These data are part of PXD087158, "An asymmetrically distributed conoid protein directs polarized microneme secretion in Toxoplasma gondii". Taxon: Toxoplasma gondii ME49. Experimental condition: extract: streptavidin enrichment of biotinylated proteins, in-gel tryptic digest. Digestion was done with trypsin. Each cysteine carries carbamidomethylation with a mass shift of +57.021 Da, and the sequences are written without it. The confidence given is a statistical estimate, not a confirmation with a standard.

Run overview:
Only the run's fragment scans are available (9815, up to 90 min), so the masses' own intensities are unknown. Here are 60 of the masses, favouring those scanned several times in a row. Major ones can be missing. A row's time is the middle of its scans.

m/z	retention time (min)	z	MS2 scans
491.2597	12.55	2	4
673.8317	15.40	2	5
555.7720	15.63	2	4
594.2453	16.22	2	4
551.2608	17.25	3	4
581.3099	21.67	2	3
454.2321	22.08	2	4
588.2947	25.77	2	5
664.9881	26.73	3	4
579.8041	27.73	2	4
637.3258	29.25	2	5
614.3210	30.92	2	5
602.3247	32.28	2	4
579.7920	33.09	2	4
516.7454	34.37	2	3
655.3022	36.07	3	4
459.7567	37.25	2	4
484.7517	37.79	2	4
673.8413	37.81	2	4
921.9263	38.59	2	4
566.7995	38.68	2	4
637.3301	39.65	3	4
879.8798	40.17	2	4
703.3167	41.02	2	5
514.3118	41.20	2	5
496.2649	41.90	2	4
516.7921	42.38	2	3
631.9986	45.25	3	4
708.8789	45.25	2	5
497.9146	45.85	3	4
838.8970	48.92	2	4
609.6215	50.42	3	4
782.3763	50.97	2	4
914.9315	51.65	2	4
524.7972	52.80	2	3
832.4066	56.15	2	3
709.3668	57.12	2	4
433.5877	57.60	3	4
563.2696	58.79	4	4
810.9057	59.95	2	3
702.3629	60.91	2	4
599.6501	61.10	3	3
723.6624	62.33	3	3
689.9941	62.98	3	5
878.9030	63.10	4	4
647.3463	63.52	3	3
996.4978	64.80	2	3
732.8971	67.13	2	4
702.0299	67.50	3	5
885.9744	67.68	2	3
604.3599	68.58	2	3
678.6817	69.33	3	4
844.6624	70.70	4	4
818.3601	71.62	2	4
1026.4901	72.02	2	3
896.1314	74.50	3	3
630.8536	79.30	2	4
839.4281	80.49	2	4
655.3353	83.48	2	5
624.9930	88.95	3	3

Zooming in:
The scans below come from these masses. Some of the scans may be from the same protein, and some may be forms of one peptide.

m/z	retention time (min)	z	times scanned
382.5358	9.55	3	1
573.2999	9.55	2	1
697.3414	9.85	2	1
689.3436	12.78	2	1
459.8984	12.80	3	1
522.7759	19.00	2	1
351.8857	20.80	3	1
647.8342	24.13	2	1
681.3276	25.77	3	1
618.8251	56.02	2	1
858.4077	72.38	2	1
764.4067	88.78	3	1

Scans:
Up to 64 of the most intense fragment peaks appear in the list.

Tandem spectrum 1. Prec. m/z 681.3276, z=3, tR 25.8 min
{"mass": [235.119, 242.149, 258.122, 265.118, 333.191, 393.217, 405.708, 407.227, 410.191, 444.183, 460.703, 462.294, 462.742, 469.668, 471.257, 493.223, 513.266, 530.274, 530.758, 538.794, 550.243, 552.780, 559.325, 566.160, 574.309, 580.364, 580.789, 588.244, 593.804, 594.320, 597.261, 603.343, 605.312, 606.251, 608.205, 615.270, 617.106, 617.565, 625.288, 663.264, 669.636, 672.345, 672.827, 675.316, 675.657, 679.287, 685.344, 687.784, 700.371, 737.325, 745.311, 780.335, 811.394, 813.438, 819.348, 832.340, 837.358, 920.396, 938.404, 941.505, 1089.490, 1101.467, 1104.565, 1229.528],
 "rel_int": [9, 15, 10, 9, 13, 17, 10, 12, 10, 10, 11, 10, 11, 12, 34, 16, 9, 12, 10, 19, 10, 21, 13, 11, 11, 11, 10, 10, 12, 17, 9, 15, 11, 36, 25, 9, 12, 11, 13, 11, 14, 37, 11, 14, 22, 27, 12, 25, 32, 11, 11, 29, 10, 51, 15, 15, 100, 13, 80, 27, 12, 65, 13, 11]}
Ions assigned: 333.19 is y2 +WK | 493.22 is y3 +C | 679.29 is y5 +AD | 780.34 is y6 +T | 837.36 is y7 +G | 938.40 is y8 +T | 1101.47 is y9 +Y | 1229.53 is y10 +Q | 615.27 is y10(2+) | 407.23 is b7(2+) | 941.51 is b8 +Q | 471.26 is b8(2+) | 1104.57 is b9 +Y | 819.35 is y7-H2O | 920.40 is y8-H2O | 460.70 is y8-H2O(2+) | 462.74 is b8-NH3(2+) | 675.32 is parent-H2O(3+) | 675.66 is parent-NH3(3+) | 242.15 is int IQ | 265.12 is int YT
Plausible peptides:
* KKGEQEIQYTGTADCWK | 0.99
Protein: ADP/ATP translocase (TGME49_249900, A0A125YLS6)

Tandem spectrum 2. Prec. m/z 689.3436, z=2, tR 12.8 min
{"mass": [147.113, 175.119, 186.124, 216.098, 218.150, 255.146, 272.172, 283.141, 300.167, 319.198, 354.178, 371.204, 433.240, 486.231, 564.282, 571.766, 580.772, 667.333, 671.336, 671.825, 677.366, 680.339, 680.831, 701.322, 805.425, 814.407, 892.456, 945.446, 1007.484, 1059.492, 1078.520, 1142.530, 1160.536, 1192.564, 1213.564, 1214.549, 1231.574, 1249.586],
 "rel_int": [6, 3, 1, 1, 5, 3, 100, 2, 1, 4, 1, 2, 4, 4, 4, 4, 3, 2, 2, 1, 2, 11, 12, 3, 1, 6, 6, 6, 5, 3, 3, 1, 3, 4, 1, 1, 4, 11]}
Ions assigned: 147.11 is y1 +K | 218.15 is y2 +A | 319.20 is y3 +T | 433.24 is y4 +N | 564.28 is y5 +M | 677.37 is y6 +L | 805.43 is y7 +Q | 892.46 is y8 +S | 1007.48 is y9 +D | 1078.52 is y10 +A | 1192.56 is y11 +N | 1249.59 is y12 +G | 186.12 is b2 +KG | 300.17 is b3 +N | 371.20 is b4 +A | 486.23 is b5 +D | 701.32 is b7 +SQ | 814.41 is b8 +L | 945.45 is b9 +M | 1059.49 is b10 +N | 1160.54 is b11 +T | 580.77 is b11(2+) | 1231.57 is b12 +A | 283.14 is b3-NH3 | 354.18 is b4-NH3 | 1142.53 is b11-H2O | 571.77 is b11-H2O(2+) | 1213.56 is b12-H2O | 1214.55 is b12-NH3 | 272.17 is a3 | 680.34 is parent-H2O(2+) | 680.83 is parent-NH3(2+) | 216.10 is int SQ
Plausible peptides:
* KGNADSQLMNTAK | 0.99
Protein: ADP/ATP translocase (TGME49_249900, A0A125YLS6)

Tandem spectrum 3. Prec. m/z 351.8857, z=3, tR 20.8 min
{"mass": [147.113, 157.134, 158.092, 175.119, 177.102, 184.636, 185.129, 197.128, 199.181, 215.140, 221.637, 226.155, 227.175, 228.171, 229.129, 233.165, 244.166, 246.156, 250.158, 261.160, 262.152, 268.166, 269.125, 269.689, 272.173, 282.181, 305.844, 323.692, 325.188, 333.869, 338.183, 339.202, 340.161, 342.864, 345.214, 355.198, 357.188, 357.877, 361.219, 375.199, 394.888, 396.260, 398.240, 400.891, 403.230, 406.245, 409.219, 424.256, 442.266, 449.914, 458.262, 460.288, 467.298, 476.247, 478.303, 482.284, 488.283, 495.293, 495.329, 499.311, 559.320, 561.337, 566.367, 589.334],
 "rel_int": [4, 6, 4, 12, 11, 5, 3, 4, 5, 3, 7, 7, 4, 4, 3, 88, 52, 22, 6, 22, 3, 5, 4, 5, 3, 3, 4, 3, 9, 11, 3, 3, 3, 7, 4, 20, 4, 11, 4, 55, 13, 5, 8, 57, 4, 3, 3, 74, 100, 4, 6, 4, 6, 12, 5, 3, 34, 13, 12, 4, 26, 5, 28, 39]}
Ions assigned: 175.12 is y1 +R | 246.16 is y2 +A | 375.20 is y3 +E | 488.28 is y4 +I | 559.32 is y5 +A | 228.17 is b2 +VK | 396.26 is b4 +AP | 495.33 is b5 +V | 566.37 is b6 +A | 158.09 is y1-NH3 | 229.13 is y2-NH3 | 357.19 is y3-H2O | 282.18 is b3-NH3 | 478.30 is b5-NH3 | 268.17 is int APV | 339.20 is int APVA
Plausible peptides:
* VKAPVAIEAR | 0.99
Protein: Fms-interacting protein (TGME49_229750, S8GB77)

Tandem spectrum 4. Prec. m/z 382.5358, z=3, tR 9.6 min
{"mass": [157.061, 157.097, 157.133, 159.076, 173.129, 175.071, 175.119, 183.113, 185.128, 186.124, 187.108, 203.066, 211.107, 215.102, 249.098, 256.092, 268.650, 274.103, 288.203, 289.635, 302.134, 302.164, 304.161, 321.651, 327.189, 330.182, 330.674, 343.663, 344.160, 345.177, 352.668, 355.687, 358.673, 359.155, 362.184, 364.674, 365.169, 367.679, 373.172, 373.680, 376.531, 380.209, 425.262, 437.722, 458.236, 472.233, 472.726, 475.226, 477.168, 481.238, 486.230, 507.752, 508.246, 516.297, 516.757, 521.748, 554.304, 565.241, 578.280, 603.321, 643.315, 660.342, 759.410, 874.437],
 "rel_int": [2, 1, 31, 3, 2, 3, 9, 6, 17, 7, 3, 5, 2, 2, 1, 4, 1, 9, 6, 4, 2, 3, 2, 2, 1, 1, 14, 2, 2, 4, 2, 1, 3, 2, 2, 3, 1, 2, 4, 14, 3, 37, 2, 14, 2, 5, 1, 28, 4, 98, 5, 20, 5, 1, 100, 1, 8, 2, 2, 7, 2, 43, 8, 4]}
Ions assigned: 175.12 is y1 +R | 304.16 is y2 +E | 475.23 is y4 +GN | 603.32 is y5 +K | 302.16 is y5(2+) | 660.34 is y6 +G | 330.67 is y6(2+) | 759.41 is y7 +V | 380.21 is y7(2+) | 874.44 is y8 +D | 437.72 is y8(2+) | 481.24 is y9(2+) +S | 516.76 is y10(2+) +A | 185.13 is b2 +LA | 643.32 is y6-NH3 | 472.23 is y9-H2O(2+) | 472.73 is y9-NH3(2+) | 507.75 is y10-H2O(2+) | 508.25 is y10-NH3(2+) | 157.13 is a2 | 376.53 is parent-H2O(3+) | 157.10 is int VG | 159.08 is int AS | 175.07 is int SD-CO | 186.12 is int GK | 187.11 is int DV-CO | 203.07 is int SD | 215.10 is int DV | 256.09 is int ASD-H2O | 274.10 is int ASD | 302.13 is int SDV | 359.16 is int SDVG | 373.17 is int ASDV
Plausible peptides:
* LASDVGKGNER | 0.99
Protein: ADP/ATP translocase (TGME49_249900, A0A125YLS6)

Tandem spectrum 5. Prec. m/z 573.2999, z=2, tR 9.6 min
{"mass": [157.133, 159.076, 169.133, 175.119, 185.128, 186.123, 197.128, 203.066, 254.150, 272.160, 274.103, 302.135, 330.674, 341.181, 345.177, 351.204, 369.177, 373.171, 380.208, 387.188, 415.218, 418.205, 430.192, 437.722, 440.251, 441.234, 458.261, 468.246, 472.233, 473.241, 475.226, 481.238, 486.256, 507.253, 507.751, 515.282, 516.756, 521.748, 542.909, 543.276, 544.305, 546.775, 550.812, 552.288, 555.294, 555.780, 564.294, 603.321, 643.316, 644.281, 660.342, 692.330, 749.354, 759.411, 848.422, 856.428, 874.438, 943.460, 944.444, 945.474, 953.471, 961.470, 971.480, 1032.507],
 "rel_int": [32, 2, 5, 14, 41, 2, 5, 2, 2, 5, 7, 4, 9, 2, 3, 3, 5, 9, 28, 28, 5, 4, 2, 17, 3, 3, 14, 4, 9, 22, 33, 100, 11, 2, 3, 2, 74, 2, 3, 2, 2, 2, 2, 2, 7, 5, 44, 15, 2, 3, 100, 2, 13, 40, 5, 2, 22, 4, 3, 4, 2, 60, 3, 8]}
Same neutral mass as scan 4, in a different charge state and at about the same time. Recurring here: that scan's y6, y6(2+), y7, y7(2+), y8, y8(2+), y9(2+) and y10(2+).
Ions assigned: 175.12 is y1 +R | 418.21 is y3 +NE | 475.23 is y4 +G | 603.32 is y5 +K | 660.34 is y6 +G | 330.67 is y6(2+) | 759.41 is y7 +V | 380.21 is y7(2+) | 874.44 is y8 +D | 437.72 is y8(2+) | 961.47 is y9 +S | 481.24 is y9(2+) | 1032.51 is y10 +A | 516.76 is y10(2+) | 185.13 is b2 +LA | 272.16 is b3 +S | 387.19 is b4 +D | 486.26 is b5 +V | 543.28 is b6 +G | 971.48 is b10 | 643.32 is y6-NH3 | 856.43 is y8-H2O | 943.46 is y9-H2O | 944.44 is y9-NH3 | 472.23 is y9-H2O(2+) | 507.75 is y10-H2O(2+) | 254.15 is b3-H2O | 369.18 is b4-H2O | 468.25 is b5-H2O | 953.47 is b10-H2O | 157.13 is a2 | 458.26 is a5 | 515.28 is a6 | 564.29 is parent-H2O(2+) | 159.08 is int AS | 186.12 is int GK | 203.07 is int SD | 274.10 is int ASD | 302.14 is int SDV | 373.17 is int ASDV
Plausible peptides:
* LASDVGKGNER | 0.99
Protein: ADP/ATP translocase (TGME49_249900, A0A125YLS6)

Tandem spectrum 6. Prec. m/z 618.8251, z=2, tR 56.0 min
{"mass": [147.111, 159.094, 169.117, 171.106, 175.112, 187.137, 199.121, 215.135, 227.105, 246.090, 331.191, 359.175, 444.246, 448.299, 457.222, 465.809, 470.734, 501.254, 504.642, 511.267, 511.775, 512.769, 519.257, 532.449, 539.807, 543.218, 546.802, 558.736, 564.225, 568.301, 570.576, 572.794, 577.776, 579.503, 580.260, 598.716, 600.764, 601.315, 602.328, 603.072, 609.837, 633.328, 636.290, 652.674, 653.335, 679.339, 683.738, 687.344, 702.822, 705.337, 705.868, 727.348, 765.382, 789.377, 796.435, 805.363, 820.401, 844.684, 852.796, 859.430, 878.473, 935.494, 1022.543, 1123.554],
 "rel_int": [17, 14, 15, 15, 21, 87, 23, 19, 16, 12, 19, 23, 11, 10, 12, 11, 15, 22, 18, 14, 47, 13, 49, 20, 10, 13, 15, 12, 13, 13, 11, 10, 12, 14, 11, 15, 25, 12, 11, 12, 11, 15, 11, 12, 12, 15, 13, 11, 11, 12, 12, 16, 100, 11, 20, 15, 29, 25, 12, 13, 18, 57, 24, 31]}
Ions assigned: 519.26 is y4 | 765.38 is y6 +FV | 878.47 is y7 +L | 935.49 is y8 +G | 1123.55 is y10 +GM | 359.18 is b4 | 601.32 is b6-H2O | 246.09 is int GMG
Plausible peptides:
* LGMGLFVTENR | 0.99
Protein: Serine/threonine-protein phosphatase (TGME49_251850, S8GAA8)

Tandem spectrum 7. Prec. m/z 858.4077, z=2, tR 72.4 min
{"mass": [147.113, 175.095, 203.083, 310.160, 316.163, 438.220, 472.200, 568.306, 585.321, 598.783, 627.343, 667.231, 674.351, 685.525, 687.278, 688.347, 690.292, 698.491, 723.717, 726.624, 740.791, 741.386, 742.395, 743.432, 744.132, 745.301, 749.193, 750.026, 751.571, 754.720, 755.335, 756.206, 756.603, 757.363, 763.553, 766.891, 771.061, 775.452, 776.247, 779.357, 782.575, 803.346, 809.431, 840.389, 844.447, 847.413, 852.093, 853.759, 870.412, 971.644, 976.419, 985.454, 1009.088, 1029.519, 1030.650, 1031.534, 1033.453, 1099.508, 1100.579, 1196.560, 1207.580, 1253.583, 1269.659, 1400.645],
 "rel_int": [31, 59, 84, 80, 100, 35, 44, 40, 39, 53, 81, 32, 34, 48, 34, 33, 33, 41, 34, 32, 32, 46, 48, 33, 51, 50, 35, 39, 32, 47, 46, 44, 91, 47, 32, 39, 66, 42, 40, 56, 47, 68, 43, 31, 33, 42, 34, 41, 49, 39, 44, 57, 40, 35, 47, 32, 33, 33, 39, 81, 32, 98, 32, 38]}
Ions assigned: 147.11 is y1 +K | 985.45 is y8 | 1099.51 is y9 +N | 1196.56 is y10 +P | 598.78 is y10(2+) | 1253.58 is y11 +G | 1400.65 is y12 +F | 757.36 is y13(2+) +L | 203.08 is b2 +AM | 316.16 is b3 +L
Plausible peptides:
* AMLFGPNNDAN(deam)LFYK | 0.50
* AMLFGPNN(deam)DANLFYK | 0.30
* AMLFGPN(deam)NDANLFYK | 0.15
The peaks do not settle the modification site.
Protein: ADP/ATP translocase (TGME49_249900, A0A125YLS6)

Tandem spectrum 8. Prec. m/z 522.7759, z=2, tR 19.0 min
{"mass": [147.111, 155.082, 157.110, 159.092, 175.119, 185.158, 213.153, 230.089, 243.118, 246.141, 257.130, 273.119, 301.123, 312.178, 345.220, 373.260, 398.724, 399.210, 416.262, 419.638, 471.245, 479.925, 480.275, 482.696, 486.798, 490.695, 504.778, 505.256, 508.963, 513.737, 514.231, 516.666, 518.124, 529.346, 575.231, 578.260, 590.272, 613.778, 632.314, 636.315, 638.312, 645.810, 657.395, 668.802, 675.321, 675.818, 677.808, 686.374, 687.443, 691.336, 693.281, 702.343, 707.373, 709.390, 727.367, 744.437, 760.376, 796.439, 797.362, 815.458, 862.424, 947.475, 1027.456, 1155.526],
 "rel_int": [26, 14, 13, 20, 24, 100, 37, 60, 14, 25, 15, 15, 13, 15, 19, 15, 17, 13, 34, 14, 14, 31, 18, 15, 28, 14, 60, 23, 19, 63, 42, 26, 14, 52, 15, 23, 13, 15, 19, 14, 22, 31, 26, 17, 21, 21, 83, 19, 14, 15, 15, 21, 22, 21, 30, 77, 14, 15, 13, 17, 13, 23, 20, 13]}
Ions assigned: 175.12 is y1 +R | 416.26 is y4 +AVA | 529.35 is y5 +L | 744.44 is y7 +SQ | 157.11 is y1-H2O
Plausible peptides:
* GGDASQLAVAR | 0.99
Protein: Fms-interacting protein (TGME49_229750, S8GB77)

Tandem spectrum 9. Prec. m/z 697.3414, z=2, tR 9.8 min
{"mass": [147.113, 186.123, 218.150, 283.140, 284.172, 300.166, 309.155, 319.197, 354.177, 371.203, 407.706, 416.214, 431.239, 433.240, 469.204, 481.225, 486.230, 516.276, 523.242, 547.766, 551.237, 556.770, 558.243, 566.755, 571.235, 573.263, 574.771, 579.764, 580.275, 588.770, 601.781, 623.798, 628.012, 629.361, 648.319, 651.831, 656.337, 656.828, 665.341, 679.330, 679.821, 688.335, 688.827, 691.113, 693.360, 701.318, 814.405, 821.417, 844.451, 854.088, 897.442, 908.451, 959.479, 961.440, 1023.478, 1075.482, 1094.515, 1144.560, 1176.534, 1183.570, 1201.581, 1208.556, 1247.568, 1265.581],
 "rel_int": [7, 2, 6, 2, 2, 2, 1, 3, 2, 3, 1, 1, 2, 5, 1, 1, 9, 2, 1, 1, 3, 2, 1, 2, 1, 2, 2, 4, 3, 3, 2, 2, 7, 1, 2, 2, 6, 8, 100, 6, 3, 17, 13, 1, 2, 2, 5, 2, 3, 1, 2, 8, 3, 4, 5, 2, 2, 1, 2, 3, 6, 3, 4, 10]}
Against scan 2, this peptide measures about 16.00 Da heavier. Recurring here: scan 2's b4, b5, b7, b8, y1, y2, y3 and y4. Shifted by that mass, divided by the ion's charge: scan 2's b9 to 961.44, b10 to 1075.48, b11 to 1176.53, b11(2+) to 588.77, b12 to 1247.57.
Ions assigned: 147.11 is y1 +K | 218.15 is y2 +A | 319.20 is y3 +T | 433.24 is y4 +N | 580.28 is y5 +M(ox) | 693.36 is y6 +L | 821.42 is y7 +Q | 908.45 is y8 +S | 1023.48 is y9 +D | 1094.52 is y10 +A | 547.77 is y10(2+) | 1208.56 is y11 +N | 1265.58 is y12 +G | 186.12 is b2 +KG | 300.17 is b3 +N | 371.20 is b4 +A | 486.23 is b5 +D | 573.26 is b6 +S | 701.32 is b7 +Q | 814.41 is b8 +L | 407.71 is b8(2+) | 961.44 is b9 +M(ox) | 481.23 is b9(2+) | 1075.48 is b10 +N | 1176.53 is b11 +T | 588.77 is b11(2+) | 1247.57 is b12 +A | 416.21 is y4-NH3 | 516.28 is y5-CH4SO | 629.36 is y6-CH4SO | 844.45 is y8-CH4SO | 959.48 is y9-CH4SO | 1144.56 is y11-CH4SO | 1201.58 is y12-CH4SO | 283.14 is b3-NH3 | 354.18 is b4-NH3 | 469.20 is b5-NH3 | 897.44 is b9-CH4SO | 579.76 is b11-H2O(2+) | 1183.57 is b12-CH4SO | 665.34 is parent-CH4SO(2+) | 688.34 is parent-H2O(2+) | 688.83 is parent-NH3(2+)
Plausible peptides:
* KGNADSQLM(ox)NTAK | 0.99
Protein: ADP/ATP translocase (TGME49_249900, A0A125YLS6)

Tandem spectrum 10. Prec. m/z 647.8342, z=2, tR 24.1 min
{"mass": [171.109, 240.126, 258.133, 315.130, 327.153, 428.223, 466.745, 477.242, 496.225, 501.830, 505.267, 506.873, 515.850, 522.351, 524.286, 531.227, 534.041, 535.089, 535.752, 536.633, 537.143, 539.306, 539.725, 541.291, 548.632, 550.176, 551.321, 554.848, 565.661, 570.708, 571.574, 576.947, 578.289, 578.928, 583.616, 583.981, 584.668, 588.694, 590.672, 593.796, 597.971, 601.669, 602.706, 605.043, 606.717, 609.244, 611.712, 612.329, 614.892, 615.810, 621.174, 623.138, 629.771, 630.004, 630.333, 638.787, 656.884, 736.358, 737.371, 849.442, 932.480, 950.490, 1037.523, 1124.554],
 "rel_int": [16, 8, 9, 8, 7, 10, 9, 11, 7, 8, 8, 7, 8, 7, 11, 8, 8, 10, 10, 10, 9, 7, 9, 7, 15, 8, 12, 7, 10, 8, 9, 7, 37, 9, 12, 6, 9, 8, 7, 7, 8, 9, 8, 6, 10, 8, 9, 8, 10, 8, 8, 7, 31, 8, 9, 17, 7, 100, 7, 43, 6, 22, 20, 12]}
Ions assigned: 477.24 is y4 | 578.29 is y5 +T | 736.36 is y7 +SA | 849.44 is y8 +L | 950.49 is y9 +T | 1037.52 is y10 +S | 1124.55 is y11 +S | 932.48 is y9-H2O | 466.75 is y9-H2O(2+)
Plausible peptides:
* GLSSTLSATSQSR | 0.99
Protein: Uncharacterized protein (TGME49_255160, S8F0C2)

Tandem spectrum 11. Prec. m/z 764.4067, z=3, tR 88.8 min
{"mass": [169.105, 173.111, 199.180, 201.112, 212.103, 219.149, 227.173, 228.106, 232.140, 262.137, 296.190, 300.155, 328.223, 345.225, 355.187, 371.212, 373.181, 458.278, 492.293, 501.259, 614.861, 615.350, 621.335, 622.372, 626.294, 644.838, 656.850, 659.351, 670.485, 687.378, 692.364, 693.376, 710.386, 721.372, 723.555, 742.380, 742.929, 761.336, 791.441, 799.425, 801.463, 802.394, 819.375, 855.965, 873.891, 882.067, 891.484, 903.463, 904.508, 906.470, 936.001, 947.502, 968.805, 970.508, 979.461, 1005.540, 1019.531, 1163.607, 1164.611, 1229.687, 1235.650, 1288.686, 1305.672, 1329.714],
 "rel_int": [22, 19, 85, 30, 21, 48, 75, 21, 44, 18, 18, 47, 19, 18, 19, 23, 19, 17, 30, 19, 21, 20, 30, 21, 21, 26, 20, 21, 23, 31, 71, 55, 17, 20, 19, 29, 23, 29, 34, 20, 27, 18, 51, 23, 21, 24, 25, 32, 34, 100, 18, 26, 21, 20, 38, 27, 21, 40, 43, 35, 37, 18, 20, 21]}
Ions assigned: 232.14 is y2 +GR | 345.23 is y3 +L | 492.29 is y4 +F | 621.34 is y5 +E | 791.44 is y7 +VA | 906.47 is y8 +D | 1163.61 is y11 +GSI | 1305.67 is y13 +AA | 903.46 is y18(2+) | 227.17 is b2 +LI | 328.22 is b3 +T | 199.18 is a2 | 300.16 is int VAE | 1164.61 is y11 isotope
Plausible peptides:
* LITASPAFNAAAGSIDVAEFLGR | 0.99
Protein: Serine/threonine-protein phosphatase (TGME49_251850, S8GAA8)

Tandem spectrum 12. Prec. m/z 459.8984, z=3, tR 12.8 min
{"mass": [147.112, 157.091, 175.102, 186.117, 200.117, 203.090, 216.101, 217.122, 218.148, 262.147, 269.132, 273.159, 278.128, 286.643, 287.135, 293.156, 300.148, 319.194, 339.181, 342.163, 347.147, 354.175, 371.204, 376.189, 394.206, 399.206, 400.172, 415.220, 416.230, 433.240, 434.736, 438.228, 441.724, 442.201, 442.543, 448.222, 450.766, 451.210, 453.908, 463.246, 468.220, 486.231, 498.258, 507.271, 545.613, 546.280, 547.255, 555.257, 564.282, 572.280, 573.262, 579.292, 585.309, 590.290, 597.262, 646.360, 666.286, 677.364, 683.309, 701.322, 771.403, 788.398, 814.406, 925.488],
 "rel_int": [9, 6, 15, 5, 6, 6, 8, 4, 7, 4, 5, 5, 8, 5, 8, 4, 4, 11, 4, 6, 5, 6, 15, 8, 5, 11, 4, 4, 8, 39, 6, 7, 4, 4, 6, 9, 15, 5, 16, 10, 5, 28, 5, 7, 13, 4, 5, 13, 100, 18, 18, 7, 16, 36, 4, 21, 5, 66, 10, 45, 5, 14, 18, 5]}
Same neutral mass as scan 2, in a different charge state and at about the same time. The peaks in common include scan 2's b7, b8, y1, y2, y3, y4, y5 and y6.
Ions assigned: 147.11 is y1 +K | 218.15 is y2 +A | 319.19 is y3 +T | 433.24 is y4 +N | 217.12 is y4(2+) | 564.28 is y5 +M | 677.36 is y6 +L | 339.18 is y6(2+) | 371.20 is b4 | 486.23 is b5 +D | 573.26 is b6 +S | 287.14 is b6(2+) | 701.32 is b7 +Q | 814.41 is b8 +L | 547.26 is y5-NH3 | 788.40 is y7-NH3 | 394.21 is y7-H2O(2+) | 354.18 is b4-NH3 | 468.22 is b5-H2O | 555.26 is b6-H2O | 278.13 is b6-H2O(2+) | 683.31 is b7-H2O | 342.16 is b7-H2O(2+)
Plausible peptides:
* KGNADSQLMNTAK | 0.99
Protein: ADP/ATP translocase (TGME49_249900, A0A125YLS6)

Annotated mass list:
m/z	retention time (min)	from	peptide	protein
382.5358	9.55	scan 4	LASDVGKGNER	ADP/ATP translocase (A0A125YLS6)
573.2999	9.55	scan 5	LASDVGKGNER	ADP/ATP translocase (A0A125YLS6)
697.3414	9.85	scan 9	KGNADSQLM(ox)NTAK	ADP/ATP translocase (A0A125YLS6)
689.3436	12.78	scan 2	KGNADSQLMNTAK	ADP/ATP translocase (A0A125YLS6)
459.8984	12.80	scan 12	KGNADSQLMNTAK	ADP/ATP translocase (A0A125YLS6)
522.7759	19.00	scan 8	GGDASQLAVAR	Fms-interacting protein (S8GB77)
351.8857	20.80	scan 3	VKAPVAIEAR	Fms-interacting protein (S8GB77)
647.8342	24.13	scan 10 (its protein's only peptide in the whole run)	GLSSTLSATSQSR	Uncharacterized protein (S8F0C2) (rests on one peptide)
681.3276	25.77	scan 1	KKGEQEIQYTGTADCWK	ADP/ATP translocase (A0A125YLS6)
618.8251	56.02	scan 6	LGMGLFVTENR	Serine/threonine-protein phosphatase (S8GAA8)
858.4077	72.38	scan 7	AMLFGPNNDAN(deam)LFYK (site uncertain)	ADP/ATP translocase (A0A125YLS6)
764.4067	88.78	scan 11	LITASPAFNAAAGSIDVAEFLGR	Serine/threonine-protein phosphatase (S8GAA8)

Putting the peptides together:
- Scans 1, 2, 4, 5, 7, 9 and 12: 4 peptides of ADP/ATP translocase (TGME49_249900, A0A125YLS6). These scans cover residues 14-26, 158-168, 216-230 and 262-278 of its 318 residues.
- Scans 3 and 8: 2 peptides of Fms-interacting protein (TGME49_229750, S8GB77). These scans cover residues 479-499 of its 1364 residues.
- Scans 6 and 11: 2 peptides of Serine/threonine-protein phosphatase (TGME49_251850, S8GAA8). These scans cover residues 66-76 and 720-742 of its 1034 residues.